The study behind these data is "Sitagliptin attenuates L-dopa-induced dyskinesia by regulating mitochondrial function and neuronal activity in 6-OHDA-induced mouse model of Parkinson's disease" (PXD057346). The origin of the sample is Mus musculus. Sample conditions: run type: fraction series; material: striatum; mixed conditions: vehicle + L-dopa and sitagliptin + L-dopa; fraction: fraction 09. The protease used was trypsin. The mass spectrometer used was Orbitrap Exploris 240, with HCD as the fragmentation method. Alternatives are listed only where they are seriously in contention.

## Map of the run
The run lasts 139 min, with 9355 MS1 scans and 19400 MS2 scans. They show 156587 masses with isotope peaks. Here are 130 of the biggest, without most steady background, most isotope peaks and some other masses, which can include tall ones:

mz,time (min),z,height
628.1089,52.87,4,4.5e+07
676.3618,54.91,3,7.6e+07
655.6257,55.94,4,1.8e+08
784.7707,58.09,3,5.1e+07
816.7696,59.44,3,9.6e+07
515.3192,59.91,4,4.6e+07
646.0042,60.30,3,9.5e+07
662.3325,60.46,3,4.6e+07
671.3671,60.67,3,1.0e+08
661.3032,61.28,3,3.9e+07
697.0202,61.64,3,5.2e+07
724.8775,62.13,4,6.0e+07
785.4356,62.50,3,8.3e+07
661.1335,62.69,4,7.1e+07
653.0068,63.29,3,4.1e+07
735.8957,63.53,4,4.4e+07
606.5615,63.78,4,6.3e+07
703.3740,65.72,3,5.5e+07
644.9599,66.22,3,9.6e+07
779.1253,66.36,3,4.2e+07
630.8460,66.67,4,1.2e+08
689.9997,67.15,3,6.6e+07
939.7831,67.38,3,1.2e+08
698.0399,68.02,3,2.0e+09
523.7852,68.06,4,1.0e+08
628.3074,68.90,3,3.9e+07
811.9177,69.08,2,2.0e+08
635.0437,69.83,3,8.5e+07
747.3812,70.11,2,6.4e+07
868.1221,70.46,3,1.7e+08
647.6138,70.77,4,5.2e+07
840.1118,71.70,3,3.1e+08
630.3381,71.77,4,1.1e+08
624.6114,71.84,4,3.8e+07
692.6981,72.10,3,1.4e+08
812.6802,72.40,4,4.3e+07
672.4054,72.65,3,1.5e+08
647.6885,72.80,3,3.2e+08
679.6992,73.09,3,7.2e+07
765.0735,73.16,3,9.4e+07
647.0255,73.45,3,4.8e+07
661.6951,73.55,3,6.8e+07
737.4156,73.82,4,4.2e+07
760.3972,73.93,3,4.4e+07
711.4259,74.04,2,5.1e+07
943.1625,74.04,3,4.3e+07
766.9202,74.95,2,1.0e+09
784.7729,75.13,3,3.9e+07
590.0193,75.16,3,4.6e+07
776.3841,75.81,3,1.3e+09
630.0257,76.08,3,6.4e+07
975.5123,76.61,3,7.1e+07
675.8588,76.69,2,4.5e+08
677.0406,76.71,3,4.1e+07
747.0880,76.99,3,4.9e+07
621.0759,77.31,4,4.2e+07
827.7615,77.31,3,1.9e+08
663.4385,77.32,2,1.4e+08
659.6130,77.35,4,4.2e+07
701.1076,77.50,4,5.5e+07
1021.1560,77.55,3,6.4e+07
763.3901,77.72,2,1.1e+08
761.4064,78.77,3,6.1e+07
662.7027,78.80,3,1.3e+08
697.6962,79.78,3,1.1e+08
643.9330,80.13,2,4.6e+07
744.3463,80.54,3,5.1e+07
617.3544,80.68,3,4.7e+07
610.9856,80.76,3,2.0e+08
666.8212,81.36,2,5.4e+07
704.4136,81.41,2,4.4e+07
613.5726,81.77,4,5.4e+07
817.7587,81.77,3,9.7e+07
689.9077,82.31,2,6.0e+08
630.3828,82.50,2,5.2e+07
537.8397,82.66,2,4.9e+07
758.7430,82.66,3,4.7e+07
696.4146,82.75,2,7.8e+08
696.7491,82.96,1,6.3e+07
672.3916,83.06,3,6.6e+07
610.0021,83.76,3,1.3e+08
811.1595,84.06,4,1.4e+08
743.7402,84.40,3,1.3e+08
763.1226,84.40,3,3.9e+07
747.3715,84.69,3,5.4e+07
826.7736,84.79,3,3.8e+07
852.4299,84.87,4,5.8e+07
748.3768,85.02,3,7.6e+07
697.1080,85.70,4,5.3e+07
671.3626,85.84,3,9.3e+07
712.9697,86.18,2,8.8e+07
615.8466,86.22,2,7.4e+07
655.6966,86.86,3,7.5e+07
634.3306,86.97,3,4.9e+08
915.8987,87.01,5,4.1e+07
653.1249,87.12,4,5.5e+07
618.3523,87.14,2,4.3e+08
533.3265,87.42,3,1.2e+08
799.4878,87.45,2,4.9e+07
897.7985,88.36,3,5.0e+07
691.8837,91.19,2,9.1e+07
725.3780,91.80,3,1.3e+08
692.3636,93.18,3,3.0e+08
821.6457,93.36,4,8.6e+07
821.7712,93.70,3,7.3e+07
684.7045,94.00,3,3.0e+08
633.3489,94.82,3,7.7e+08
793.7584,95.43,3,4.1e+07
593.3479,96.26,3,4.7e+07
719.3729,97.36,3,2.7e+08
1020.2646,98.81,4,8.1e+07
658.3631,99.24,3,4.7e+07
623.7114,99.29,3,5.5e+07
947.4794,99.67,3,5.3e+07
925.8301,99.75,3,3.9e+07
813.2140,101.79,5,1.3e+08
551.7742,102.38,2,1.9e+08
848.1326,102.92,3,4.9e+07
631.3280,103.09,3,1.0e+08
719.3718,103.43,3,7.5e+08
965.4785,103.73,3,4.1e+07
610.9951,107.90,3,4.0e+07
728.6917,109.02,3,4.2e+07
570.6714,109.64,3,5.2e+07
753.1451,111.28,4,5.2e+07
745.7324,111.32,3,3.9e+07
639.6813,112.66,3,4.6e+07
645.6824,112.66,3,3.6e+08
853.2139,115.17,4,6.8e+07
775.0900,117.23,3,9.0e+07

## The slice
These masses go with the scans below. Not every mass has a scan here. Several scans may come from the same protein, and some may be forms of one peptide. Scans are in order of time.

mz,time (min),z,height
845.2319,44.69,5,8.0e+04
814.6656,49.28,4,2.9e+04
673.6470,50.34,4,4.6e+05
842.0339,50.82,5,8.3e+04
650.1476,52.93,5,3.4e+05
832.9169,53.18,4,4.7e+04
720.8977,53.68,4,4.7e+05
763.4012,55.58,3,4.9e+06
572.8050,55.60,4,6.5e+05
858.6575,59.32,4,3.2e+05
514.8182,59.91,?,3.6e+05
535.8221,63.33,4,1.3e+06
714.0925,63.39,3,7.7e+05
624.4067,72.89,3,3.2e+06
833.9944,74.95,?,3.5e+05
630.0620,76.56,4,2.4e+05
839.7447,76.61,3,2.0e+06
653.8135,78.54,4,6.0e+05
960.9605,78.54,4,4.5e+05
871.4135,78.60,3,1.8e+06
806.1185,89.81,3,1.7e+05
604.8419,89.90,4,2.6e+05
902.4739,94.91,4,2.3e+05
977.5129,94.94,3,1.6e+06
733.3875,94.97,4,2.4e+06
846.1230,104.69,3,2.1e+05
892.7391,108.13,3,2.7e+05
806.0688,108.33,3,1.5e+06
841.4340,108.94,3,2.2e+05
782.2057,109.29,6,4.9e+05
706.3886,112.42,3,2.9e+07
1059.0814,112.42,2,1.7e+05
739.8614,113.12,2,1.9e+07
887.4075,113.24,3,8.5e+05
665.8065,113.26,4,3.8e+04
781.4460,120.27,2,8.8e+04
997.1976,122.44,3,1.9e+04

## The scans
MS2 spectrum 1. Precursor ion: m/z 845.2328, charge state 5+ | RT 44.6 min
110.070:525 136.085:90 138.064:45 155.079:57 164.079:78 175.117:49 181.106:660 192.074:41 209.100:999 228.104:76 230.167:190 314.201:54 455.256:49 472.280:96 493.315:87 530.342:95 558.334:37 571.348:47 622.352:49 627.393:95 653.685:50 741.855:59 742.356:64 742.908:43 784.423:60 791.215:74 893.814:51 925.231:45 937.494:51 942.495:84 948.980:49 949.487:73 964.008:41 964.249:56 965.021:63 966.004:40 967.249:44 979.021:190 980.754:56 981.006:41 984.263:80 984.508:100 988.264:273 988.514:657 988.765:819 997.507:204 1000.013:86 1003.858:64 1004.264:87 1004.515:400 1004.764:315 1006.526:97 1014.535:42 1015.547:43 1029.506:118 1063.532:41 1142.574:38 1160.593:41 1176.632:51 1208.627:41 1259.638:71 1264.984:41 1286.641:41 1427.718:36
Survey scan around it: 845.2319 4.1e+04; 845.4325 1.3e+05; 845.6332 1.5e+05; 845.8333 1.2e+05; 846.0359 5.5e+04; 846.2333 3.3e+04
First choice: HAPGVSK[TMT6plex]EDAEEQTVK[TMT6plex]PGPEEAM[Oxidation]SEEGK[TMT6plex]VPLSR (prob. 80%); HAPGVSK[TMT6plex]EDAEEQTVK[TMT6plex]P[Oxidation]GPEEAMSEEGK[TMT6plex]VPLSR (prob. 5%)
Protein: Microtubule-associated protein 1A (Map1a, Q9QYR6)
What each peak is (top candidate): y1 (175.117), y4 (472.280), y5 (571.348), y7++ (493.315), y9++ (622.352), y17++ (1029.506), b2 (209.100), b19++ (1208.627), y4-NH3 (455.256), y17-CH4SO++ (997.507), y22-H2O++ (1427.718), a2 (181.106), Imm-H (110.070), intact tag (230.167)

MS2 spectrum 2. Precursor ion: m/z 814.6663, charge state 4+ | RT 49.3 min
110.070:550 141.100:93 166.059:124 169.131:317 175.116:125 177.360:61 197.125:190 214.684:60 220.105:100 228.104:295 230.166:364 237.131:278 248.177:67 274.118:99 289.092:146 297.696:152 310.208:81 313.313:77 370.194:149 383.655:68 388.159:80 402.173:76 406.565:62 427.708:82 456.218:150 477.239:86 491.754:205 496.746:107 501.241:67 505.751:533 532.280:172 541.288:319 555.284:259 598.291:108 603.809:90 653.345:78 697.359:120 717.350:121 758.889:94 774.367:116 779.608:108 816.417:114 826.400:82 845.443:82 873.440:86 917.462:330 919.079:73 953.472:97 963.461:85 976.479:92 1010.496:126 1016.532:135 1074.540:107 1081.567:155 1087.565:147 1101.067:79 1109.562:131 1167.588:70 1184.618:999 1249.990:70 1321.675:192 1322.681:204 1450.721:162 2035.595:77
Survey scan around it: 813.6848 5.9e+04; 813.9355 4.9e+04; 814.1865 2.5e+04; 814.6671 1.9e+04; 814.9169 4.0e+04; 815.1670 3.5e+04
First choice: VHK[TMT6plex]EDDGVPVIC[Carbamidomethyl]QVEHPAVTGNLQTQR (prob. 99%)
Protein: Cell adhesion molecule 1 (Cadm1, Q8R5M8)
What each peak is: y1 (175.116), y4 (532.280), y7 (816.417), y8 (917.462), y9 (1016.532), y10 (1087.565), y11 (1184.618), y12 (1321.675), y13 (1450.721), b2 (237.131), b3++ (297.696), b6 (953.472), b6++ (477.239), b7 (1010.496), b7++ (505.751), b8 (1109.562), b8++ (555.284), b9++ (603.809), b10++ (653.345), y11-NH3 (1167.588), y13-NH3++ (717.350), b7-H2O++ (496.746), a8 (1081.567), int. VP-CO (169.131), int. VP (197.125), int. IC[Carbamidomethyl] (274.118), int. C[Carbamidomethyl]Q (289.092), int. PVI (310.208), int. C[Carbamidomethyl]QV (388.159), int. IC[Carbamidomethyl]Q (402.173), int. VIC[Carbamidomethyl]Q (501.241), int. PVIC[Carbamidomethyl]Q (598.291), int. PVIC[Carbamidomethyl]QV (697.359), Imm-H (110.070), intact tag (230.166), y12 13C (1322.681)

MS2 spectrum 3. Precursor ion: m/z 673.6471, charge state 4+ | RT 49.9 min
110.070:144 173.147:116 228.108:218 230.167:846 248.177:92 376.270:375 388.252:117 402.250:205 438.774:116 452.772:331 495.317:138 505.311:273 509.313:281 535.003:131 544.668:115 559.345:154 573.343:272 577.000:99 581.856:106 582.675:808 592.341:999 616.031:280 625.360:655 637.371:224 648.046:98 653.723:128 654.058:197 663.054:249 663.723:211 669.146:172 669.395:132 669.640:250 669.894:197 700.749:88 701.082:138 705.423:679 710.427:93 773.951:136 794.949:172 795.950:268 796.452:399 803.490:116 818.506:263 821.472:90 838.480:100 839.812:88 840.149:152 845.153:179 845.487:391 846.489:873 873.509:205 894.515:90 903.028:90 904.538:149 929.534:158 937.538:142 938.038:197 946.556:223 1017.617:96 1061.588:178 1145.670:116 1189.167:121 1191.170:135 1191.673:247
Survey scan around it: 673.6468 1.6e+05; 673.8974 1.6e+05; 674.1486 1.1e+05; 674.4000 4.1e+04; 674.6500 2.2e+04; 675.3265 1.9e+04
First choice: [TMT6plex]-K[TMT6plex]SETLQQK[TMT6plex]DQILSEK[TMT6plex] (prob. 99%)
Protein: Microtubule-associated protein 1A (Map1a, Q9QYR6)
What each peak is: y1 (376.270), y2 (505.311), y3 (592.341), y4 (705.423), y5 (818.506), y6 (946.556), y7 (1061.588), y9++ (773.951), y11++ (894.515), b3 (803.490), b3++ (402.250), b4 (904.538), b4++ (452.772), b5 (1017.617), b5++ (509.313), b6 (1145.670), b6++ (573.343), b7++ (637.371), b9++ (873.509), b9+++ (582.675), b10++ (937.538), b10+++ (625.360), b11+++ (663.054), b12+++ (700.749), y6-NH3 (929.534), precursor-H2O++++ (669.146), precursor-NH3++++ (669.395), intact tag (230.167), precursor-NH3++++ 13C (669.640), precursor-NH3++++ 13C2 (669.894), b12+++ 13C (701.082), b10++ 13C (938.038)

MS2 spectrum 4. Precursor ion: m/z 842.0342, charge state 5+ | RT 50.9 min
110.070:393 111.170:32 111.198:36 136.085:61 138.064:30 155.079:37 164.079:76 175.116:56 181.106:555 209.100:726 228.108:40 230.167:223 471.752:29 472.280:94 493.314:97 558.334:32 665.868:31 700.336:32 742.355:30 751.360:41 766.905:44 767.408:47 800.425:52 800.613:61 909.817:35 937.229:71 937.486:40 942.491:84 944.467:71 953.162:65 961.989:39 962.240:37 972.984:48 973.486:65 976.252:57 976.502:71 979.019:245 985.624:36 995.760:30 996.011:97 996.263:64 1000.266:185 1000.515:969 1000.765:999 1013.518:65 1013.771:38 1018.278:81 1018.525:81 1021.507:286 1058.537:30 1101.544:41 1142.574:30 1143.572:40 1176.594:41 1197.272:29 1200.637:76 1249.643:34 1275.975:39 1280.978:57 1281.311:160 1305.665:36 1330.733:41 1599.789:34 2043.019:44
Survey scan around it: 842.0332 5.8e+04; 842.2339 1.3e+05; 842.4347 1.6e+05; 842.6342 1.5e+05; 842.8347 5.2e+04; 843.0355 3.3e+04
First choice: HAPGVSK[TMT6plex]EDAEEQTVK[TMT6plex]PGPEEAMSEEGK[TMT6plex]VPLSR (prob. 90%)
Protein: Microtubule-associated protein 1A (Map1a, Q9QYR6)
What each peak is: y1 (175.116), y4 (472.280), y7 (985.624), y7++ (493.314), y10 (1330.733), y10++ (665.868), y12++ (766.905), y15++ (944.467), y16++ (972.984), y17++ (1021.507), y18+++ (800.425), y21+++ (909.817), b2 (209.100), a2 (181.106), Imm-H (110.070), intact tag (230.167), y12++ 13C (767.408), y16++ 13C (973.486)

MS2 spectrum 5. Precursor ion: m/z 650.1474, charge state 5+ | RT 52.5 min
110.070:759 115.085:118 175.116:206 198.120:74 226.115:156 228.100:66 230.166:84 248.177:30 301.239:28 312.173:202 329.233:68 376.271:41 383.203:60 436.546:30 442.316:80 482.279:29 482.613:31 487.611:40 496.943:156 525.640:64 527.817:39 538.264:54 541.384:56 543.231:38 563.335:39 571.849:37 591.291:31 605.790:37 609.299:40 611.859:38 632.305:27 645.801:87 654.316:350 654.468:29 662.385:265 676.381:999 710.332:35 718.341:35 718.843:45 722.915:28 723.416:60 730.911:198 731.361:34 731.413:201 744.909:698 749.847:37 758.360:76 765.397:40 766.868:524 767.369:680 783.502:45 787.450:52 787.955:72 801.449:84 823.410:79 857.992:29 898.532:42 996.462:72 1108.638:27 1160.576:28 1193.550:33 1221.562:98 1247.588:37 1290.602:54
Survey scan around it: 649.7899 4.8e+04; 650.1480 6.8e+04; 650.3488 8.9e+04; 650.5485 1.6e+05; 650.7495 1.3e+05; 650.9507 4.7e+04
First choice: [TMT6plex]-VLVLEDRAPEHIIPQPTQTDRAPEHR (prob. 99%)
Protein: Microtubule-associated protein 1A (Map1a, Q9QYR6)
What each peak is: y1 (175.116), y2 (312.173), y4 (538.264), y5 (609.299), y6 (765.397), y6++ (383.203), y10++ (605.790), y11++ (654.316), y11+++ (436.546), y12++ (718.341), y13++ (766.868), y14++ (823.410), b1 (329.233), b2 (442.316), b3 (541.384), b4 (654.468), b5 (783.502), b6 (898.532), b7++ (527.817), b8++ (563.335), b9++ (611.859), b10++ (676.381), b11++ (744.909), b11+++ (496.943), b12++ (801.449), b13++ (857.992), y5-H2O (591.291), y10-NH3 (1193.550), y11-NH3 (1290.602), y11-NH3++ (645.801), y13-NH3++ (758.360), b8-NH3 (1108.638), a1 (301.239), int. PQ-CO (198.120), int. PQ (226.115), int. PTQTD (543.231), Imm-H (110.070), intact tag (230.166), y12++ 13C (718.843), y13++ 13C (767.369)

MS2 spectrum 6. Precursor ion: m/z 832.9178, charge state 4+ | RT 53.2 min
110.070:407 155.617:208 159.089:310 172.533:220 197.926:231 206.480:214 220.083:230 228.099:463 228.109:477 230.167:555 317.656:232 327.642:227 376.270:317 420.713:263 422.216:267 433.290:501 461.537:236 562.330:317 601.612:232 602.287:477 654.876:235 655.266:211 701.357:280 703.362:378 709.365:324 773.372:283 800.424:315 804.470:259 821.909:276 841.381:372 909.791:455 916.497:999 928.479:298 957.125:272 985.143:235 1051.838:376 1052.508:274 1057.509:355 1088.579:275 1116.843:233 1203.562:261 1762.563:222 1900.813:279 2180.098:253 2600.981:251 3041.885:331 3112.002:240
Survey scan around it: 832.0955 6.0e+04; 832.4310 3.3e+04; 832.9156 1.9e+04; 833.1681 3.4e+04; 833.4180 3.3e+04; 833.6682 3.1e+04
First choice: [TMT6plex]-EQDVVQGW[Dioxidation]RETSPTRGEPVPAWEGK[TMT6plex] (prob. 35%)
Protein: Microtubule-associated protein 1A (Map1a, Q9QYR6), if the peptide is right
What each peak is: y1 (376.270), y2 (433.290), y3 (562.330), y6 (916.497), y17+++ (709.365), y22+++ (909.791), b3 (602.287), b4 (701.357), b5 (800.424), b6 (928.479), b8 (1203.562), Imm-W (159.089), intact tag (230.167)

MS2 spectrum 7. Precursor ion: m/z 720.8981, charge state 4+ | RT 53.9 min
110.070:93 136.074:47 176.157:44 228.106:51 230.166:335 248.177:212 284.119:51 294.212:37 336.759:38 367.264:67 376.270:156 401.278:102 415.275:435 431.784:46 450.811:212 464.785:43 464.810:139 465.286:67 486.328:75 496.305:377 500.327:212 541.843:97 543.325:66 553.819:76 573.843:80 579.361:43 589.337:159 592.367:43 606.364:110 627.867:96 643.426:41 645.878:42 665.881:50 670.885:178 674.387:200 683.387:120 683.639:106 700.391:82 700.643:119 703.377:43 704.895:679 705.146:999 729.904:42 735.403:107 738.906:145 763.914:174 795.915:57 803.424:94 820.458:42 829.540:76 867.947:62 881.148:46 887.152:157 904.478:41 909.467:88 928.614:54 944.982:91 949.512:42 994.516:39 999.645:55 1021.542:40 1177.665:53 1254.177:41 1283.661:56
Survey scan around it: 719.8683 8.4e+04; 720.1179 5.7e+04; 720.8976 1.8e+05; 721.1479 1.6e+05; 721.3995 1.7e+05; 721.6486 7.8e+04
First choice: [TMT6plex]-K[TMT6plex]LEVAM[Oxidation]EEEGLADEEK[TMT6plex]K[TMT6plex] (prob. 99%)
Protein: Serine/threonine-protein kinase 38-like (Stk38l, Q7TSE6)
What each peak is: y1 (376.270), y2++ (367.264), y3++ (431.784), y4++ (496.305), y5++ (553.819), y6 (1177.665), y6++ (589.337), y7++ (645.878), y8++ (674.387), y9++ (738.906), y10++ (803.424), y11++ (867.947), b1++ (294.212), b3 (829.540), b3++ (415.275), b4 (928.614), b4++ (464.810), b5 (999.645), b5++ (500.327), b6++ (573.843), b10++ (795.915), y8-NH3++ (665.881), y9-H2O++ (729.904), precursor-CH4SO++++ (704.895), intact tag (230.166), precursor-CH4SO++++ 13C (705.146)

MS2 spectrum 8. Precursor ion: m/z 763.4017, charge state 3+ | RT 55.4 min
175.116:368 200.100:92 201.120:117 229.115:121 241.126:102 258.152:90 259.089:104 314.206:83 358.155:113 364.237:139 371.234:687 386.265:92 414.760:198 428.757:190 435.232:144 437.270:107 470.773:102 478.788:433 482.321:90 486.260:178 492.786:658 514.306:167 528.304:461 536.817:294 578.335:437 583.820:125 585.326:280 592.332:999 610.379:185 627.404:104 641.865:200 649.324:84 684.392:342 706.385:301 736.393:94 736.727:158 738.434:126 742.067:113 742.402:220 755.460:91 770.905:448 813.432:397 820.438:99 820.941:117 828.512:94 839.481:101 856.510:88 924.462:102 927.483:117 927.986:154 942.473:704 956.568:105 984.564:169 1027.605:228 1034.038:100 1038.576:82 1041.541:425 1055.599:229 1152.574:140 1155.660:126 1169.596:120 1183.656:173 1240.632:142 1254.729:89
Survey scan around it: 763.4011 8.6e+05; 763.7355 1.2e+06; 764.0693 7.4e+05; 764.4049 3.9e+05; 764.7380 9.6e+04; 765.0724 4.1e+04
First choice: [TMT6plex]-RLQQTQAQVEEVVDIM[Oxidation]R (prob. 99%)
Protein: Vesicle-associated membrane protein 1 (Vamp1, Q62442)
What each peak is: y1 (175.116), y3 (435.232), y5 (649.324), b1 (386.265), b3 (627.404), b3++ (314.206), b4 (755.460), b5 (856.510), b5++ (428.757), b6 (984.564), b6++ (492.786), b7 (1055.599), b7++ (528.304), b8 (1183.656), b8++ (592.332), b9++ (641.865), b10++ (706.385), b11++ (770.905), b12++ (820.438), b14++ (927.483), y2-CH4SO (258.152), y3-CH4SO (371.234), y4-CH4SO (486.260), y5-CH4SO (585.326), y6-CH4SO (684.392), y7-CH4SO (813.432), y8-CH4SO (942.473), y9-CH4SO (1041.541), y10-CH4SO (1169.596), y11-CH4SO (1240.632), b2-NH3 (482.321), b3-NH3 (610.379), b4-NH3 (738.434), b5-NH3 (839.481), b7-NH3 (1038.576), b8-NH3++ (583.820), a5 (828.512), a6 (956.568), a7 (1027.605), a8 (1155.660), precursor-CH4SO+++ (742.067), int. QA (200.100), int. VE-CO (201.120), int. VE (229.115), int. EE (259.089), int. VEE (358.155), precursor-CH4SO+++ 13C (742.402), b12++ 13C (820.941), b14++ 13C (927.986)

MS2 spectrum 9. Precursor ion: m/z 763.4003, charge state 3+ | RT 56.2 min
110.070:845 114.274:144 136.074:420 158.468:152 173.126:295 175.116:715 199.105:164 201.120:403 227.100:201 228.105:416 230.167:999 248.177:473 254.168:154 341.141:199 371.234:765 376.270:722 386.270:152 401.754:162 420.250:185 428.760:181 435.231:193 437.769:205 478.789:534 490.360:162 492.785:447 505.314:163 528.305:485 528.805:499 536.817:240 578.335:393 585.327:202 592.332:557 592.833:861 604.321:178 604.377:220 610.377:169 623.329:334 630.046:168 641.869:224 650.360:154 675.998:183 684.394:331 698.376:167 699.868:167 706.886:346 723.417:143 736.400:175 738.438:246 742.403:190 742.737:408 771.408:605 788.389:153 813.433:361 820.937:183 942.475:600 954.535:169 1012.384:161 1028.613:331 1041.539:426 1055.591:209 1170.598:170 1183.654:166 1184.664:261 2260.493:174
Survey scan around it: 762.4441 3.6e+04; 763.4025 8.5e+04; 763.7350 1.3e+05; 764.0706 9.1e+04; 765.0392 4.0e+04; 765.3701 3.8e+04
Same precursor as scan 8. The peaks in common include scan 8's b6++, b7, b7++, b8, b8++, b9++, y1 and y3.
First choice: [TMT6plex]-RLQQTQAQVEEVVDIM[Oxidation]R (prob. 99%)
Protein: Vesicle-associated membrane protein 1 (Vamp1, Q62442)
What each peak is: y1 (175.116), y3 (435.231), b1 (386.270), b5++ (428.760), b6++ (492.785), b7 (1055.591), b7++ (528.305), b8 (1183.654), b8++ (592.332), b9++ (641.869), y3-CH4SO (371.234), y5-CH4SO (585.327), y6-CH4SO (684.394), y7-CH4SO (813.433), y8-CH4SO (942.475), y9-CH4SO (1041.539), b3-NH3 (610.377), b4-NH3 (738.438), b5-NH3++ (420.250), intact tag (230.167), b7++ 13C (528.805)

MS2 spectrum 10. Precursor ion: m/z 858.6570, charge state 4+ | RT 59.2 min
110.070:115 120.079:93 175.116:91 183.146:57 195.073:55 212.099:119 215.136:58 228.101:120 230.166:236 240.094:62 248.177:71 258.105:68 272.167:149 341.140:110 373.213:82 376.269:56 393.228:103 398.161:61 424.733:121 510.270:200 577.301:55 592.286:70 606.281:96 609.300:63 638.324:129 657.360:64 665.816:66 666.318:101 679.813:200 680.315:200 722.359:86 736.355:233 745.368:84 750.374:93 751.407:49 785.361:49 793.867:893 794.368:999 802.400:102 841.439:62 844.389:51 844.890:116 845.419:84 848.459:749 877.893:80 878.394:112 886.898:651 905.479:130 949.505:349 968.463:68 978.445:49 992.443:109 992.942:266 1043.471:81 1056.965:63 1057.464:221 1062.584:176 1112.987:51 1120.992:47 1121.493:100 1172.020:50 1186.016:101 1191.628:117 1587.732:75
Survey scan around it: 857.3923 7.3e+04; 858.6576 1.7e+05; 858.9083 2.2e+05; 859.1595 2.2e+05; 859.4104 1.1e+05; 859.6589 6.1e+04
First choice: [TMT6plex]-YSEERESTFLDEGPNEQEITPLQHTPR (prob. 99%)
Protein: Microtubule-associated protein 1A (Map1a, Q9QYR6)
What each peak is: y1 (175.116), y2 (272.167), y3 (373.213), y4 (510.270), y5 (638.324), y6 (751.407), y7 (848.459), y7++ (424.733), y8 (949.505), y9 (1062.584), y10 (1191.628), b1 (393.228), b3 (609.300), b8++ (606.281), b9++ (679.813), b10++ (736.355), b11++ (793.867), b13++ (886.898), b15++ (992.443), b16++ (1056.965), b17++ (1120.992), b11-NH3++ (785.361), b13-H2O++ (877.893), int. PN (212.099), int. IT (215.136), int. EQ-H2O (240.094), int. EQ (258.105), int. PNE (341.140), int. EGPN (398.161), int. PLQHT (577.301), Imm-H (110.070), Imm-F (120.079), intact tag (230.166), b9++ 13C (680.315), b11++ 13C (794.368), b13-H2O++ 13C (878.394), b17++ 13C (1121.493)

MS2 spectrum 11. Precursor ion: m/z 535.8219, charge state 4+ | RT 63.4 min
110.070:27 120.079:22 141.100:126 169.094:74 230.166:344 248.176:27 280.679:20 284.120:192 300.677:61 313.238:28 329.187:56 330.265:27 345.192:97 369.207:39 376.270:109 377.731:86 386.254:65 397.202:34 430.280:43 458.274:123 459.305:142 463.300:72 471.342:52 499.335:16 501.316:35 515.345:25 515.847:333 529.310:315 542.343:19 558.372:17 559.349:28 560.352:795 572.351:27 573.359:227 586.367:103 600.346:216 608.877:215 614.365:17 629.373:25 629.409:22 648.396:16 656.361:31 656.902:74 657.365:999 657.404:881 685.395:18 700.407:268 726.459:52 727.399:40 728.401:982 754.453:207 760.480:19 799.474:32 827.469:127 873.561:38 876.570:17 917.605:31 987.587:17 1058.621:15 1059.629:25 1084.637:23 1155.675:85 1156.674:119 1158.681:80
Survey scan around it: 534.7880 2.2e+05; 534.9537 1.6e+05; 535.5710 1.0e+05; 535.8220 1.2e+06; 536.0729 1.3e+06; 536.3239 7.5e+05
First choice: [TMT6plex]-DLAAGAVPAN[Deamidated]LK[TMT6plex]PSK[TMT6plex] (prob. 99%)
Protein: Microtubule-associated protein 1A (Map1a, Q9QYR6)
What each peak is: y1 (376.270), y2 (463.300), y3 (560.352), y3++ (280.679), y4 (917.605), y4++ (459.305), y5++ (515.847), y6++ (573.359), y7++ (608.877), y8++ (657.404), b1 (345.192), b2 (458.274), b3 (529.310), b4 (600.346), b5 (657.365), b6 (728.401), b7 (827.469), y3-H2O (542.343), y8-H2O++ (648.396), a2 (430.280), a3 (501.316), a4 (572.351), a5 (629.373), a6 (700.407), a7 (799.474), int. PA-CO (141.100), int. PA (169.094), int. PAN[Deamidated] (284.120), int. PAN[Deamidated]L (397.202), int. LK[TMT6plex] (471.342), int. N[Deamidated]LK[TMT6plex] (586.367), int. PAN[Deamidated]LK[TMT6plex] (754.453), intact tag (230.166)

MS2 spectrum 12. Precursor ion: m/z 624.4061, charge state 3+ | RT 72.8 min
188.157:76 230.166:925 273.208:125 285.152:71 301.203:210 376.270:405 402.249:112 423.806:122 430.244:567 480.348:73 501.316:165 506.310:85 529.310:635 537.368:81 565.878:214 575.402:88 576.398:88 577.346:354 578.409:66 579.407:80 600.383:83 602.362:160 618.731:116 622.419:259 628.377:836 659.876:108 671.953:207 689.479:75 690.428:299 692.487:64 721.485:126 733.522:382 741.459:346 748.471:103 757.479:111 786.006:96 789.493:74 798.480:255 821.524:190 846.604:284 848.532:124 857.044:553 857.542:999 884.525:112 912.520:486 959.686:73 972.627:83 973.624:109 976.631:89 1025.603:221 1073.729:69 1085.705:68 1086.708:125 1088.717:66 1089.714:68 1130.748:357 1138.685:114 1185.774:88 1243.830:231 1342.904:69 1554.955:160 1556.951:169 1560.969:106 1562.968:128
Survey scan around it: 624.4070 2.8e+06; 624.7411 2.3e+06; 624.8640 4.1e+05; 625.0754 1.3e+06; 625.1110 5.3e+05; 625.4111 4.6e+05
First choice: [TMT6plex]-AEVVLGNIIK[TMT6plex]K[TMT6plex] (prob. 99%)
Protein: Voltage-gated potassium channel subunit beta-2 (Kcnab2, P62482)
What each peak is: y1 (376.270), y2 (733.522), y3 (846.604), y3++ (423.806), y4 (959.686), y4++ (480.348), y5 (1073.729), y5++ (537.368), y6 (1130.748), y6++ (565.878), y7 (1243.830), y7++ (622.419), y8 (1342.904), y8++ (671.953), y9++ (721.485), y10++ (786.006), b1 (301.203), b2 (430.244), b3 (529.310), b4 (628.377), b5 (741.459), b6 (798.480), b7 (912.520), b8 (1025.603), b9 (1138.685), b10++ (748.471), a1 (273.208), a2 (402.249), a3 (501.316), a4 (600.383), a7 (884.525), precursor-NH3+++ (618.731), int. LGN (285.152), intact tag (230.166)
Likely co-fragmented peptide: [TMT6plex]-YIAIVSTTVETK[TMT6plex]EPEK[TMT6plex] (4+, m/z 624.61): b2 (506.310), b3 (577.346), y3 (602.362), b4 (690.428), b5 (789.493)

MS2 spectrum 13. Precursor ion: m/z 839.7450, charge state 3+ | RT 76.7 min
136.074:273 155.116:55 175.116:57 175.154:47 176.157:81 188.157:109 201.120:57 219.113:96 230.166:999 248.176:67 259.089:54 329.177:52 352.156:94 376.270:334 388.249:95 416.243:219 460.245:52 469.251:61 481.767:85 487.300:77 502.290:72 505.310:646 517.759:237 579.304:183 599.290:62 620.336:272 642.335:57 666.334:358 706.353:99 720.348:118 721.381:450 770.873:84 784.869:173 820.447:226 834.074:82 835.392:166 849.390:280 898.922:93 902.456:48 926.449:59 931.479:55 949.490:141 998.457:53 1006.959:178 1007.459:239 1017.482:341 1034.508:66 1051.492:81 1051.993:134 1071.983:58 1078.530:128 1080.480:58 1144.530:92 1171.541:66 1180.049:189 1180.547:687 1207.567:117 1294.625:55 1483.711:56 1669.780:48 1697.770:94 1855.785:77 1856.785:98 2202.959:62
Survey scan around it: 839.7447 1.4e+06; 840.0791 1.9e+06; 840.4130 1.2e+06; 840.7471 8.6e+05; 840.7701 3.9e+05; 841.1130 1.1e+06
First choice: [TMT6plex]-WYSPRDYIEEEVTDEK[TMT6plex] (prob. 99%)
Protein: Rab3 GTPase-activating protein catalytic subunit (Rab3gap1, Q80UJ7)
What each peak is: y1 (376.270), y2 (505.310), y3 (620.336), y4 (721.381), y5 (820.447), y6 (949.490), y7 (1078.530), y8 (1207.567), y10 (1483.711), y13++ (926.449), y15++ (1051.492), b1 (416.243), b2 (579.304), b3 (666.334), b5++ (460.245), b6 (1034.508), b6++ (517.759), b7++ (599.290), b9++ (720.348), b10++ (784.869), b11 (1697.770), b11++ (849.390), b12++ (898.922), b14++ (1006.959), y2-H2O (487.300), y6-H2O (931.479), b5-NH3 (902.456), b6-NH3 (1017.482), b7-NH3 (1180.547), a1 (388.249), a11 (1669.780), precursor-NH3+++ (834.074), int. VT (201.120), int. EE (259.089), Imm-Y (136.074), intact tag (230.166), b14++ 13C (1007.459), y15++ 13C (1051.993)

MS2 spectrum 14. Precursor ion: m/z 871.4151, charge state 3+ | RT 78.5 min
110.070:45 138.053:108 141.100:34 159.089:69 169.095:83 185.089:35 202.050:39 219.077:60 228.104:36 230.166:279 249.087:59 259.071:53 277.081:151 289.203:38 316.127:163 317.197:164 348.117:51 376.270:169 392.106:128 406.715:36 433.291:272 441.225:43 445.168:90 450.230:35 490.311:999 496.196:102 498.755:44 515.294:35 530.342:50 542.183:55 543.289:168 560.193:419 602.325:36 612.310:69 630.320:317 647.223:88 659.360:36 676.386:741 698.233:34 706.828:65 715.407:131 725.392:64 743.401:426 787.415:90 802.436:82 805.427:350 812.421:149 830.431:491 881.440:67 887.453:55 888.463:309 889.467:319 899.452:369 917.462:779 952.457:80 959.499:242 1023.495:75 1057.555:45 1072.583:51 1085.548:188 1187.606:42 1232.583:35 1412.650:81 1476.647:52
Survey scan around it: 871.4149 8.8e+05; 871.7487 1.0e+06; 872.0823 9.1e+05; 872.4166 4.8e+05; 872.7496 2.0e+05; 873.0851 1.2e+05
First choice: [TMT6plex]-SPESLSSPAM[Oxidation]EDLAM[Oxidation]EWGGK[TMT6plex] (prob. 99%)
Protein: Microtubule-associated protein 1A (Map1a, Q9QYR6)
What each peak is: y1 (376.270), y2 (433.291), y3 (490.311), y4 (676.386), y5 (805.427), y6 (952.457), y7 (1023.495), b1 (317.197), b3 (543.289), b4 (630.320), b5 (743.401), b6 (830.431), b7 (917.462), b9 (1085.548), b10 (1232.583), b12 (1476.647), y4-NH3 (659.360), y5-H2O (787.415), y6-CH4SO (888.463), y7-CH4SO (959.499), y8-CH4SO (1072.583), y9-CH4SO (1187.606), b4-H2O (612.310), b5-H2O (725.392), b6-H2O (812.421), b7-H2O (899.452), b12-CH4SO (1412.650), a1 (289.203), a3 (515.294), a4 (602.325), a5 (715.407), a6 (802.436), a7 (889.467), a9 (1057.555), int. PA-CO (141.100), int. PA (169.095), int. SP (185.089), int. AM[Oxidation] (219.077), int. M[Oxidation]E-CO (249.087), int. M[Oxidation]E-H2O (259.071), int. M[Oxidation]E (277.081), int. PAM[Oxidation] (316.127), int. AM[Oxidation]E (348.117), int. M[Oxidation]ED (392.106), int. PAM[Oxidation]E (445.168), int. PAM[Oxidation]ED (560.193), Imm-W (159.089), intact tag (230.166)

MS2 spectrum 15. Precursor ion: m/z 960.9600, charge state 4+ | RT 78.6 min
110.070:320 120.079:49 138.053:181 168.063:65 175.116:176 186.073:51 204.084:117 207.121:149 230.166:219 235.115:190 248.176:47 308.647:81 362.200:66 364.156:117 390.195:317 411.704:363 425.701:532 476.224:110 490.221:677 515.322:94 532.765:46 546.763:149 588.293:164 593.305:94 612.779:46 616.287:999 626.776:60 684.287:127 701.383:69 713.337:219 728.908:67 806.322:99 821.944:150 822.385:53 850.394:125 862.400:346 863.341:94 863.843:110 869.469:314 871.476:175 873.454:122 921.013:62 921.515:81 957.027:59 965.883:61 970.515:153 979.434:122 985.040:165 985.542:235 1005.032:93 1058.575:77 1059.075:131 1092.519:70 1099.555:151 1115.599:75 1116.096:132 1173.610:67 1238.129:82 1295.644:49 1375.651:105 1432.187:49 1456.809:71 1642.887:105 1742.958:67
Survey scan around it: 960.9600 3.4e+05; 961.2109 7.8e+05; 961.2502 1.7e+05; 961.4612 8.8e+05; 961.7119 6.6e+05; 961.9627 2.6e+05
First choice: [TMT6plex]-C[Carbamidomethyl]PEPHEIC[Carbamidomethyl]DEDNFGAVVWK[TMT6plex]ETPAGEVAAVR (prob. 99%)
Protein: Adhesion G protein-coupled receptor B1 (Adgrb1, Q3UHD1)
What each peak is: y1 (175.116), y5 (515.322), y7 (701.383), y9 (869.469), y10 (970.515), y11 (1099.555), y12 (1456.809), y12++ (728.908), y13 (1642.887), y13++ (821.944), y14++ (871.476), y15++ (921.013), y17++ (985.040), y18++ (1058.575), y19++ (1115.599), b1 (390.195), b3 (616.287), b4 (713.337), b5 (850.394), b5++ (425.701), b6 (979.434), b6++ (490.221), b7 (1092.519), b7++ (546.763), b8++ (626.776), b9++ (684.287), b11++ (806.322), b12++ (863.341), a1 (362.200), a3 (588.293), int. PH-CO (207.121), int. PH (235.115), int. EPH (364.156), Imm-H (110.070), Imm-F (120.079), intact tag (230.166), b12++ 13C (863.843), y15++ 13C (921.515), y17++ 13C (985.542), y18++ 13C (1059.075), y19++ 13C (1116.096)

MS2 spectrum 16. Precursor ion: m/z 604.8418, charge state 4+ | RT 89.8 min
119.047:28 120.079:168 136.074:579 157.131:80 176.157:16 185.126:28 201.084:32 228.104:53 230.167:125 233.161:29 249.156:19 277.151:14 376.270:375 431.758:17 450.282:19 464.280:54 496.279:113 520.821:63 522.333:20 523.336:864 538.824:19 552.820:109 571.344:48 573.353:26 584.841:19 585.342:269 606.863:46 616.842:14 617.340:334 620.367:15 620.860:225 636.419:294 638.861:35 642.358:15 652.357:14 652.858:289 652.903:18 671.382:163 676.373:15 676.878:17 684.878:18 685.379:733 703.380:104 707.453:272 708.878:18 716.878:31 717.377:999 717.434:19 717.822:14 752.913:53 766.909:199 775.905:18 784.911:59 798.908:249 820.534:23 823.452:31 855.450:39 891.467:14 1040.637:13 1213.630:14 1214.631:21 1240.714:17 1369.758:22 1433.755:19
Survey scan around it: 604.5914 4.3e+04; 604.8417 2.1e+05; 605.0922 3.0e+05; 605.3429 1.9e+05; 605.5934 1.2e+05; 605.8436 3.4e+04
First choice: [TMT6plex]-M[Oxidation]K[TMT6plex]QELEAEYLAIFK[TMT6plex] (prob. 99%)
Protein: Sorting nexin-6 (Snx6, Q6P8X1) (or a close relative)
What each peak is: y1 (376.270), y2 (523.336), y3 (636.419), y4 (707.453), y5 (820.534), b3++ (431.758), b4++ (496.279), b5++ (552.820), b6++ (617.340), b7++ (652.858), b8 (1433.755), b8++ (717.377), b9++ (798.908), b10++ (855.450), b5-CH4SO (1040.637), b7-CH4SO (1240.714), b8-CH4SO (1369.758), int. LA-CO (157.131), int. LA (185.126), int. EA (201.084), int. YL-CO (249.156), int. YL (277.151), Imm-F (120.079), Imm-Y (136.074), intact tag (230.167)

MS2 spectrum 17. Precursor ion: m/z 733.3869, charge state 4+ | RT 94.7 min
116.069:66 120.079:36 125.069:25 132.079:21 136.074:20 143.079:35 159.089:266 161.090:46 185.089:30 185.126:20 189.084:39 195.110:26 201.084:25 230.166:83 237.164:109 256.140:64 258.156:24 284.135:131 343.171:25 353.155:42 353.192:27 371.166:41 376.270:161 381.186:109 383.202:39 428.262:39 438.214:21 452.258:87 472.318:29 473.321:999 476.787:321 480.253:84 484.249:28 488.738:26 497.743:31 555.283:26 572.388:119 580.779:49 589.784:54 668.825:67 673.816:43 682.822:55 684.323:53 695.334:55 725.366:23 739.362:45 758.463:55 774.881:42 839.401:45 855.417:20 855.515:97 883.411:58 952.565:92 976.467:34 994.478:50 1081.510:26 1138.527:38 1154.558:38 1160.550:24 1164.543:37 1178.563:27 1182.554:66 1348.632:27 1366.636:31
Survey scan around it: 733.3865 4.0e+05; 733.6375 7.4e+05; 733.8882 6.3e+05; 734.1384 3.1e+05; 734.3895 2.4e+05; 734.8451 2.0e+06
First choice: STPPTRNEPTTPSWLAEIPPWVPK[TMT6plex] (prob. 99%)
Protein: Microtubule-associated protein 1A (Map1a, Q9QYR6)
What each peak is: y1 (376.270), y2 (473.321), y2++ (237.164), y3 (572.388), y4 (758.463), y5 (855.515), y5++ (428.262), y6 (952.565), y6++ (476.787), b2 (189.084), b8 (883.411), b10 (1081.510), b11 (1182.554), b13 (1366.636), b11-H2O (1164.543), b13-H2O (1348.632), a2 (161.090), a8 (855.417), a11 (1154.558), int. PS (185.089), int. LA (185.126), int. PP (195.110), int. AE (201.084), int. PW-CO (256.140), int. PW (284.135), int. PSW-H2O (353.155), int. PSW (371.166), int. PPW (381.186), int. PWV (383.202), int. PPWV (480.253), int. PSWL (484.249), int. PSWLA (555.283), int. PSWLAE (684.323), int. PPTRNE (695.334), Imm-W (159.089), intact tag (230.166)

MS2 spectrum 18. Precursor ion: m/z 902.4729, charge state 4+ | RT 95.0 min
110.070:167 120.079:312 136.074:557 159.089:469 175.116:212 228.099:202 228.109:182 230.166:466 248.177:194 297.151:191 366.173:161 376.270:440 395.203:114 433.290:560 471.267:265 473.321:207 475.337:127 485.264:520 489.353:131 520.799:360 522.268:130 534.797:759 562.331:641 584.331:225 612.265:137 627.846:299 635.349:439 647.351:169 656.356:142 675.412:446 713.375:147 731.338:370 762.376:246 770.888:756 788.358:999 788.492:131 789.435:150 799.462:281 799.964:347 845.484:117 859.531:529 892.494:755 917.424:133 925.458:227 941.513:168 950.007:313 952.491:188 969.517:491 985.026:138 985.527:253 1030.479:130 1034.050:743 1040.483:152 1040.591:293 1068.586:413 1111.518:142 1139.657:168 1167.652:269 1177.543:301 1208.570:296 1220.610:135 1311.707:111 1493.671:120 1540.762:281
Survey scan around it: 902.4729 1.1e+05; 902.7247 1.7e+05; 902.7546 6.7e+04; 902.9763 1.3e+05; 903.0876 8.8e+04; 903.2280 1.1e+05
First choice: [TMT6plex]-VRASYYVVSGNDPAN[Deamidated]GEPSRAVLDALLEGK[TMT6plex] (prob. 98%)
Protein: Microtubule-associated protein 1A (Map1a, Q9QYR6)
What each peak is: y1 (376.270), y2 (433.290), y3 (562.331), y4 (675.412), y5 (788.492), y6 (859.531), y13++ (799.462), y15++ (892.494), y16++ (950.007), y17++ (985.527), y18++ (1034.050), y22++ (1220.610), b6 (969.517), b6++ (485.264), b7 (1068.586), b7++ (534.797), b8 (1167.652), b8++ (584.331), b9++ (627.846), b10 (1311.707), b10++ (656.356), b11++ (713.375), b12 (1540.762), b12++ (770.888), b5-NH3 (789.435), b6-NH3 (952.491), b10-H2O++ (647.351), b12-NH3++ (762.376), a7 (1040.591), a8 (1139.657), Imm-Y (136.074), intact tag (230.166), y13++ 13C (799.964)

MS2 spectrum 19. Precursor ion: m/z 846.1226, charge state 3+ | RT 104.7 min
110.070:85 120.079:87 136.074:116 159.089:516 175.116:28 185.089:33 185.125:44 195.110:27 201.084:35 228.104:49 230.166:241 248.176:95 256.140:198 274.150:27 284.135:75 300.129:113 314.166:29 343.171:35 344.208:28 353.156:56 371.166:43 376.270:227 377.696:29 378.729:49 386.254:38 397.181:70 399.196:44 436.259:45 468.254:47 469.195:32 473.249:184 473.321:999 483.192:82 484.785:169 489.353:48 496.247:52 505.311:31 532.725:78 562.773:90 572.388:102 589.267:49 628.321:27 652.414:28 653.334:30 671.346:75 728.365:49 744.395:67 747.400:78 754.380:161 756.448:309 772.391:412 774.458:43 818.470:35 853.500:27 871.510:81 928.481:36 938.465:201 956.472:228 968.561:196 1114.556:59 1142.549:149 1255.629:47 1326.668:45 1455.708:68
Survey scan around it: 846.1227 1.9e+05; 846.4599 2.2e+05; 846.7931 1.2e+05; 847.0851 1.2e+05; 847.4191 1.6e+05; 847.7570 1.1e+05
Compared with scan 17, the neutral mass is about 394.17 Da lighter. Recurring here: that scan's y1, y2 and y3.
First choice: [TMT6plex]-NEPTTPSWLAEIPPW[Oxidation]VPK[TMT6plex] (prob. 75%)
Protein: Microtubule-associated protein 1A (Map1a, Q9QYR6), if the peptide is right
What each peak is: y1 (376.270), y2 (473.321), y3 (572.388), y4 (774.458), y5 (871.510), y5++ (436.259), y6 (968.561), y6++ (484.785), b1 (344.208), b2 (473.249), b4 (671.346), b5 (772.391), b7 (956.472), b8 (1142.549), b9 (1255.629), b10 (1326.668), b11 (1455.708), y4-H2O (756.448), b4-H2O (653.334), b5-H2O (754.380), b7-H2O (938.465), a5 (744.395), a7 (928.481), a8 (1114.556), int. PS (185.089), int. LA (185.125), int. PP (195.110), int. AE (201.084), int. PW[Oxidation] (300.129), int. LAE (314.166), int. PSW-H2O (353.156), int. PSW (371.166), int. PPW[Oxidation] (397.181), int. PW[Oxidation]V (399.196), int. PPW[Oxidation]V (496.247), Imm-W (159.089), intact tag (230.166)

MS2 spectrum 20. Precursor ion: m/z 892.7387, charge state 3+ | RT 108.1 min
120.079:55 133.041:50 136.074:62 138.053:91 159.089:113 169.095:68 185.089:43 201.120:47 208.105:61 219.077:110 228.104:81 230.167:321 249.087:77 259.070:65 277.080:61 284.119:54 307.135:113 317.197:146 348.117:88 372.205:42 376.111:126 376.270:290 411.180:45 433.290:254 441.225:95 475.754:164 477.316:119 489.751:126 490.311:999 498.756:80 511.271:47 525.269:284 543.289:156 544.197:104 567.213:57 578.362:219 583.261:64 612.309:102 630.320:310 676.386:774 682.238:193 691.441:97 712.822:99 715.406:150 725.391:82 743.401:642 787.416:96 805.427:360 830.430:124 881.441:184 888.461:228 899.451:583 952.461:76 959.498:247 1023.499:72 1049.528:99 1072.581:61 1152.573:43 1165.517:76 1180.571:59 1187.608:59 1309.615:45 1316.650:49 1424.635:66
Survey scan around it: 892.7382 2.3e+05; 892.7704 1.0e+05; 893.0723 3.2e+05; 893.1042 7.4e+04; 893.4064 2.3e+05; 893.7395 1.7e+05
Compared with scan 14, this peptide measures about 63.97 Da heavier. Shared peaks include that scan's b6, y1, y2, y3, y4, y5, y6 and y7.
First choice: [TMT6plex]-SPESLSS[Phospho]PAMEDLAM[Oxidation]EWGGK[TMT6plex] (prob. 98%)
Protein: Microtubule-associated protein 1A (Map1a, Q9QYR6)
What each peak is: y1 (376.270), y2 (433.290), y3 (490.311), y4 (676.386), y5 (805.427), y6 (952.461), y7 (1023.499), b1 (317.197), b3 (543.289), b4 (630.320), b5 (743.401), b6 (830.430), b9 (1165.517), y5-H2O (787.416), y6-CH4SO (888.461), y7-CH4SO (959.498), y8-CH4SO (1072.581), y9-CH4SO (1187.608), y10-CH4SO (1316.650), b4-H2O (612.309), b5-H2O (725.391), b7-H3PO4 (899.451), a5 (715.406), int. PA (169.095), int. SL (201.120), int. AM[Oxidation] (219.077), int. M[Oxidation]E-CO (249.087), int. M[Oxidation]E-H2O (259.070), int. M[Oxidation]E (277.080), int. AM[Oxidation]E (348.117), int. MED (376.111), int. PAMED (544.197), Imm-W (159.089), intact tag (230.167)

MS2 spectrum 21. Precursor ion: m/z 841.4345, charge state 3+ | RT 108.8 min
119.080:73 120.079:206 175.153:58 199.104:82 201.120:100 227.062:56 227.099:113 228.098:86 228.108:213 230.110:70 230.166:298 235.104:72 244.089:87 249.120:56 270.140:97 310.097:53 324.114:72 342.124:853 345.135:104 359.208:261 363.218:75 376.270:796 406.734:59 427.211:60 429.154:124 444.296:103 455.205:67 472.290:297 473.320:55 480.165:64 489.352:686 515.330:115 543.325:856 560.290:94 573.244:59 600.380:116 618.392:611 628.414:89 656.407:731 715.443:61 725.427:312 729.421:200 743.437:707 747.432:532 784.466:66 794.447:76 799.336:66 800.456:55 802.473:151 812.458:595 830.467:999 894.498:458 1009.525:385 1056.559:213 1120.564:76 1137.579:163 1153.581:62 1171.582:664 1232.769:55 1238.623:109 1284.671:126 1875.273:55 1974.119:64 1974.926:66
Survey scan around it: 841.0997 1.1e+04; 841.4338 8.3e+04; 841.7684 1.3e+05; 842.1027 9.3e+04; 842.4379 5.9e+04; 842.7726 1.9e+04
First choice: [TMT6plex]-ELALSSPEDLTQDFEELK[TMT6plex] (prob. 99%)
Protein: Microtubule-associated protein 1A (Map1a, Q9QYR6)
What each peak is: y1 (376.270), y2 (489.352), y3 (618.392), y4 (747.432), y5 (894.498), y6 (1009.525), y7 (1137.579), y8 (1238.623), b1 (359.208), b2 (472.290), b3 (543.325), b4 (656.407), b5 (743.437), b6 (830.467), b8 (1056.559), b9 (1171.582), b10 (1284.671), y3-H2O (600.380), y4-H2O (729.421), y7-NH3 (1120.564), y7-H2O++ (560.290), b5-H2O (725.427), b6-H2O (812.458), b9-H2O (1153.581), a2 (444.296), a3 (515.330), a4 (628.414), a5 (715.443), a6 (802.473), int. PE-CO (199.104), int. LS (201.120), int. PE (227.099), int. TQ (230.110), int. QD (244.089), int. PED-H2O (324.114), int. PED (342.124), int. TQD (345.135), int. SPED (429.154), int. PEDL (455.205), Imm-F (120.079), intact tag (230.166)

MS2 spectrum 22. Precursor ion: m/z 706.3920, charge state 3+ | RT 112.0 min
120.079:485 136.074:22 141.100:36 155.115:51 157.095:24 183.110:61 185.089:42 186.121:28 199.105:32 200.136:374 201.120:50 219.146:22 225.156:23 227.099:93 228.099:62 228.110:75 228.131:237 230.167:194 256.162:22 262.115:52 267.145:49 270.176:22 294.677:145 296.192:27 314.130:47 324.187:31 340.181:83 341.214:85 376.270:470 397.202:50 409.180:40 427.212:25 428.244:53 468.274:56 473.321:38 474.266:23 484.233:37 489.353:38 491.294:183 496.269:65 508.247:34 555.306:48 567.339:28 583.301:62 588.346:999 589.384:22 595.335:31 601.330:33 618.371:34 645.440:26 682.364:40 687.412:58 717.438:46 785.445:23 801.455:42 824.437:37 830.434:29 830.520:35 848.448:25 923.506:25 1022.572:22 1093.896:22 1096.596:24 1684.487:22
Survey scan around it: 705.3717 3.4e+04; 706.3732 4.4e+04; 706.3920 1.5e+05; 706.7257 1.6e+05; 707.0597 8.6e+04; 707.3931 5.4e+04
First choice: NLISPELGVVFFNVPDK[TMT6plex] (prob. 99%)
Protein: Microtubule-associated protein 1A (Map1a, Q9QYR6)
What each peak is: y1 (376.270), y2 (491.294), y3 (588.346), y3++ (294.677), y4 (687.412), y5 (801.455), b2 (228.131), b3 (341.214), b4 (428.244), b8 (824.437), b9 (923.506), b10 (1022.572), y2-NH3 (474.266), b3-NH3 (324.187), a2 (200.136), int. GV (157.095), int. IS-H2O (183.110), int. SP (185.089), int. PE-CO (199.105), int. IS (201.120), int. PE (227.099), int. GVV (256.162), int. FN (262.115), int. LGV (270.176), int. SPE (314.130), int. PEL (340.181), int. PELG (397.202), int. FFN (409.180), int. ISPE (427.212), int. PELGV (496.269), int. VFFN (508.247), int. PELGVV (595.335), Imm-F (120.079), intact tag (230.167)

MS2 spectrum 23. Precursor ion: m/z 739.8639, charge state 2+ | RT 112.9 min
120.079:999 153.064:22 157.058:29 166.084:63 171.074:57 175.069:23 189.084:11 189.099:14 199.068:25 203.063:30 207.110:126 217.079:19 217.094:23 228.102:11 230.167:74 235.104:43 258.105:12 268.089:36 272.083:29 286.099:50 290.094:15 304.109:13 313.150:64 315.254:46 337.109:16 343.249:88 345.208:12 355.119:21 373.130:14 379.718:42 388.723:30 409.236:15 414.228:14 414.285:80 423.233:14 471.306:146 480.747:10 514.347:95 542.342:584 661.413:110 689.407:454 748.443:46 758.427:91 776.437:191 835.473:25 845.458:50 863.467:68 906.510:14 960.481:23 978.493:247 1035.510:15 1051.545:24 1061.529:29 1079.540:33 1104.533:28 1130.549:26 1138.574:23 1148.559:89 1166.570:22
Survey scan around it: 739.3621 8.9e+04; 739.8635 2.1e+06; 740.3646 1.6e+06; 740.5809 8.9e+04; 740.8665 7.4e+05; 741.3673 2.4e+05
First choice: [TMT6plex]-LAGAFSSDTSFF (prob. 99%)
Protein: Rab3 GTPase-activating protein catalytic subunit (Rab3gap1, Q80UJ7)
What each peak is: y1 (166.084), y2 (313.150), b1 (343.249), b2 (414.285), b3 (471.306), b4 (542.342), b5 (689.407), b6 (776.437), b7 (863.467), b8 (978.493), b9 (1079.540), b10 (1166.570), b6-H2O (758.427), b7-H2O (845.458), b8-H2O (960.481), b9-H2O (1061.529), b10-H2O (1148.559), a1 (315.254), a4 (514.347), a5 (661.413), a6 (748.443), a7 (835.473), a9 (1051.545), a10 (1138.574), int. SS-H2O (157.058), int. TS-H2O (171.074), int. SS (175.069), int. TS (189.084), int. DT-H2O (199.068), int. SD (203.063), int. FS-CO (207.110), int. DT (217.079), int. FS-H2O (217.094), int. FS (235.104), int. SSD-H2O (272.083), int. SDT-H2O (286.099), int. SSD (290.094), int. SDT (304.109), Imm-F (120.079), intact tag (230.167)

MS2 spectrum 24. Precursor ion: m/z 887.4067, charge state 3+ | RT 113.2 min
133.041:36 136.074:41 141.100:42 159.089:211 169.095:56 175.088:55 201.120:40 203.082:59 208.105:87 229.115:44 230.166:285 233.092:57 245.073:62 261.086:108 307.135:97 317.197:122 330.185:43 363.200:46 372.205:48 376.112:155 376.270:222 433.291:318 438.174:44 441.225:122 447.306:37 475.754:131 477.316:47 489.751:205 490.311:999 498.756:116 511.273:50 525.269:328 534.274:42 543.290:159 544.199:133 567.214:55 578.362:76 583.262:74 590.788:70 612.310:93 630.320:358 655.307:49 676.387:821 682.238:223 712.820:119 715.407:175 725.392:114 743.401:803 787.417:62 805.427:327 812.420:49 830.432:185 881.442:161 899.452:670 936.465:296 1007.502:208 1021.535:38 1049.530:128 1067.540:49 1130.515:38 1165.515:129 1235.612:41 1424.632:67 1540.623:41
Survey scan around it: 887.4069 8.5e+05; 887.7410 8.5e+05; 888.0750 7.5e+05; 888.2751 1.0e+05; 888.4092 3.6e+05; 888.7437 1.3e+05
Against scan 20, the neutral mass is about 16.00 Da lighter. Shared peaks include scan 20's b5, b6, b9, y1, y2, y3, y4 and y5. Shifted by that mass: that scan's y6 to 936.465, y7 to 1007.502.
First choice: [TMT6plex]-SPESLSS[Phospho]PAMEDLAMEWGGK[TMT6plex] (prob. 98%)
Protein: Microtubule-associated protein 1A (Map1a, Q9QYR6)
What each peak is: y1 (376.270), y2 (433.291), y3 (490.311), y4 (676.387), y5 (805.427), y6 (936.465), y7 (1007.502), y9 (1235.612), b1 (317.197), b3 (543.290), b4 (630.320), b5 (743.401), b6 (830.432), b9 (1165.515), b12 (1540.623), y4-NH3++ (330.185), y5-H2O (787.417), b4-H2O (612.310), b5-H2O (725.392), b6-H2O (812.420), b7-H3PO4 (899.452), b9-H3PO4 (1067.540), a5 (715.407), int. PA-CO (141.100), int. PA (169.095), int. AM-CO (175.088), int. SL (201.120), int. AM (203.082), int. DL (229.115), int. ME-CO (233.092), int. ED (245.073), int. ME (261.086), int. MED (376.112), int. PAMED (544.199), Imm-W (159.089), intact tag (230.166)

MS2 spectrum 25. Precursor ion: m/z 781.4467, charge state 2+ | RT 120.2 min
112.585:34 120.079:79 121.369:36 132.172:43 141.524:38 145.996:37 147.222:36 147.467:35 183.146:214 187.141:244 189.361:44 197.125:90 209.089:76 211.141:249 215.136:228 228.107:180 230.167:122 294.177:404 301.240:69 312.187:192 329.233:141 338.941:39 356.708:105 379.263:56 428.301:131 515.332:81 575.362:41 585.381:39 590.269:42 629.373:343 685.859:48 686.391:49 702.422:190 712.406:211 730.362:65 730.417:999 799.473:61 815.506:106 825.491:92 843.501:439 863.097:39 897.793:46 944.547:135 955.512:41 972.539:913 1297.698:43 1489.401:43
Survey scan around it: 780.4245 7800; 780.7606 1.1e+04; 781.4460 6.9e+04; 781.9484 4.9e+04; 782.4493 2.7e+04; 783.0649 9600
First choice: [TMT6plex]-VVSNTIEPLTLF (prob. 99%)
Protein: Microtubule-associated protein 1A (Map1a, Q9QYR6)
What each peak is: b1 (329.233), b2 (428.301), b3 (515.332), b4 (629.373), b5 (730.417), b6 (843.501), b7 (972.539), b5-H2O (712.406), b6-H2O (825.491), b7-NH3 (955.512), a1 (301.240), a5 (702.422), a6 (815.506), a7 (944.547), int. PL-CO (183.146), int. TI-CO (187.141), int. TI-H2O (197.125), int. PL (211.141), int. TI (215.136), int. PLT-H2O (294.177), int. PLT (312.187), Imm-F (120.079), intact tag (230.167)

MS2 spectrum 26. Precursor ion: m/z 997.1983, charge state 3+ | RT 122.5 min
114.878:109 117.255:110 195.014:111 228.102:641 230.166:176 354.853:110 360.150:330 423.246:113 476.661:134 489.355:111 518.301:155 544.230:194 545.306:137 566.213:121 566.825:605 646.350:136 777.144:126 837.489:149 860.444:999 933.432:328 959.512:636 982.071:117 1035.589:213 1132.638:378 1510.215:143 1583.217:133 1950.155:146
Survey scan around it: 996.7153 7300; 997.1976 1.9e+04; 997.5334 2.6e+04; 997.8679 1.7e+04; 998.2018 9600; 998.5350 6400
First choice: [TMT6plex]-VSETVDVPSPFDLLEPPTSGGFLK[TMT6plex] (prob. 90%)
Protein: Microtubule-associated protein 1A (Map1a, Q9QYR6)
What each peak is: y2 (489.355), y6 (837.489), y8 (1035.589), y8++ (518.301), y9 (1132.638), y9++ (566.825), b3 (545.306), b4 (646.350), b6 (860.444), b7 (959.512), int. PFD (360.150), int. PSPFD (544.230), intact tag (230.166)

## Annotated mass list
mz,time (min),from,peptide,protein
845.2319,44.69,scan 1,HAPGVSK[TMT6plex]EDAEEQTVK[TMT6plex]PGPEEAM[Oxidation]SEEGK[TMT6plex]VPLSR (site uncertain),Map1a
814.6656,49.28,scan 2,VHK[TMT6plex]EDDGVPVIC[Carbamidomethyl]QVEHPAVTGNLQTQR,Cadm1
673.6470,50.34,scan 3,[TMT6plex]-K[TMT6plex]SETLQQK[TMT6plex]DQILSEK[TMT6plex],Map1a
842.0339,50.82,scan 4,HAPGVSK[TMT6plex]EDAEEQTVK[TMT6plex]PGPEEAMSEEGK[TMT6plex]VPLSR,Map1a
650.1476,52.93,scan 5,[TMT6plex]-VLVLEDRAPEHIIPQPTQTDRAPEHR,Map1a
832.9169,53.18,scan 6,[TMT6plex]-EQDVVQGW[Dioxidation]RETSPTRGEPVPAWEGK[TMT6plex] (only a guess),"Map1a, if the peptide is right"
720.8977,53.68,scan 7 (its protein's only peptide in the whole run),[TMT6plex]-K[TMT6plex]LEVAM[Oxidation]EEEGLADEEK[TMT6plex]K[TMT6plex],Stk38l (rests on one peptide)
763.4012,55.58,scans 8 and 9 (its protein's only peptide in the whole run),[TMT6plex]-RLQQTQAQVEEVVDIM[Oxidation]R,Vamp1 (rests on one peptide)
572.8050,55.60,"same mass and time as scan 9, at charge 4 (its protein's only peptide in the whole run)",[TMT6plex]-RLQQTQAQVEEVVDIM[Oxidation]R,Vamp1 (rests on one peptide)
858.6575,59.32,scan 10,[TMT6plex]-YSEERESTFLDEGPNEQEITPLQHTPR,Map1a
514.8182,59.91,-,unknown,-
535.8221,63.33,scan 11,[TMT6plex]-DLAAGAVPAN[Deamidated]LK[TMT6plex]PSK[TMT6plex],Map1a
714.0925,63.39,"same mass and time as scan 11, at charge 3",[TMT6plex]-DLAAGAVPAN[Deamidated]LK[TMT6plex]PSK[TMT6plex],Map1a
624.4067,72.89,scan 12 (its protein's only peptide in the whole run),[TMT6plex]-AEVVLGNIIK[TMT6plex]K[TMT6plex],Kcnab2 (rests on one peptide)
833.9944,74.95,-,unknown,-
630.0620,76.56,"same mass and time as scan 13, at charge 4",[TMT6plex]-WYSPRDYIEEEVTDEK[TMT6plex],Rab3gap1
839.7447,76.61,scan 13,[TMT6plex]-WYSPRDYIEEEVTDEK[TMT6plex],Rab3gap1
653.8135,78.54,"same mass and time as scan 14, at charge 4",[TMT6plex]-SPESLSSPAM[Oxidation]EDLAM[Oxidation]EWGGK[TMT6plex],Map1a
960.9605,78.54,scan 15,[TMT6plex]-C[Carbamidomethyl]PEPHEIC[Carbamidomethyl]DEDNFGAVVWK[TMT6plex]ETPAGEVAAVR,Adgrb1
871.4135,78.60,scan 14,[TMT6plex]-SPESLSSPAM[Oxidation]EDLAM[Oxidation]EWGGK[TMT6plex],Map1a
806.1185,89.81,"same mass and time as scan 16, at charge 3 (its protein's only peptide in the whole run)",[TMT6plex]-M[Oxidation]K[TMT6plex]QELEAEYLAIFK[TMT6plex],Snx6 (or a close relative) (rests on one peptide)
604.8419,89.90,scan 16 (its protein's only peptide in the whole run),[TMT6plex]-M[Oxidation]K[TMT6plex]QELEAEYLAIFK[TMT6plex],Snx6 (or a close relative) (rests on one peptide)
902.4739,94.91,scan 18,[TMT6plex]-VRASYYVVSGNDPAN[Deamidated]GEPSRAVLDALLEGK[TMT6plex],Map1a
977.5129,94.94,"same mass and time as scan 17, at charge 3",STPPTRNEPTTPSWLAEIPPWVPK[TMT6plex],Map1a
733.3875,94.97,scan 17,STPPTRNEPTTPSWLAEIPPWVPK[TMT6plex],Map1a
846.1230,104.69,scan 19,[TMT6plex]-NEPTTPSWLAEIPPW[Oxidation]VPK[TMT6plex] (uncertain),"Map1a, if the peptide is right"
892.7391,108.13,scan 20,[TMT6plex]-SPESLSS[Phospho]PAMEDLAM[Oxidation]EWGGK[TMT6plex],Map1a
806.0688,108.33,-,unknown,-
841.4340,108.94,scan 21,[TMT6plex]-ELALSSPEDLTQDFEELK[TMT6plex],Map1a
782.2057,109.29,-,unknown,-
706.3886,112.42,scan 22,NLISPELGVVFFNVPDK[TMT6plex],Map1a
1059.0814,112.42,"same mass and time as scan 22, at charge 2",NLISPELGVVFFNVPDK[TMT6plex],Map1a
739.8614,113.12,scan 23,[TMT6plex]-LAGAFSSDTSFF,Rab3gap1
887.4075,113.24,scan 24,[TMT6plex]-SPESLSS[Phospho]PAMEDLAMEWGGK[TMT6plex],Map1a
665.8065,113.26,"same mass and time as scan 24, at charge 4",[TMT6plex]-SPESLSS[Phospho]PAMEDLAMEWGGK[TMT6plex],Map1a
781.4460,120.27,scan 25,[TMT6plex]-VVSNTIEPLTLF,Map1a
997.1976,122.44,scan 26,[TMT6plex]-VSETVDVPSPFDLLEPPTSGGFLK[TMT6plex],Map1a

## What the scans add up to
- Scans 1, 3, 4, 5, 10, 11, 14, 17, 18, 20, 21, 22, 24, 25 and 26: 12 peptides of Microtubule-associated protein 1A (Map1a, Q9QYR6). These scans cover residues 11-34, 126-142, 179-190, 298-312, 522-539, 1029-1061, 1310-1329, 1348-1362, 1479-1504, 1693-1719, 1796-1819 and 2688-2717 of its 2776 residues. Scans 6 and 19 may belong here too.
- Scans 13 and 23: 2 peptides of Rab3 GTPase-activating protein catalytic subunit (Rab3gap1, Q80UJ7). These scans cover residues 701-716 and 970-981 of its 981 residues.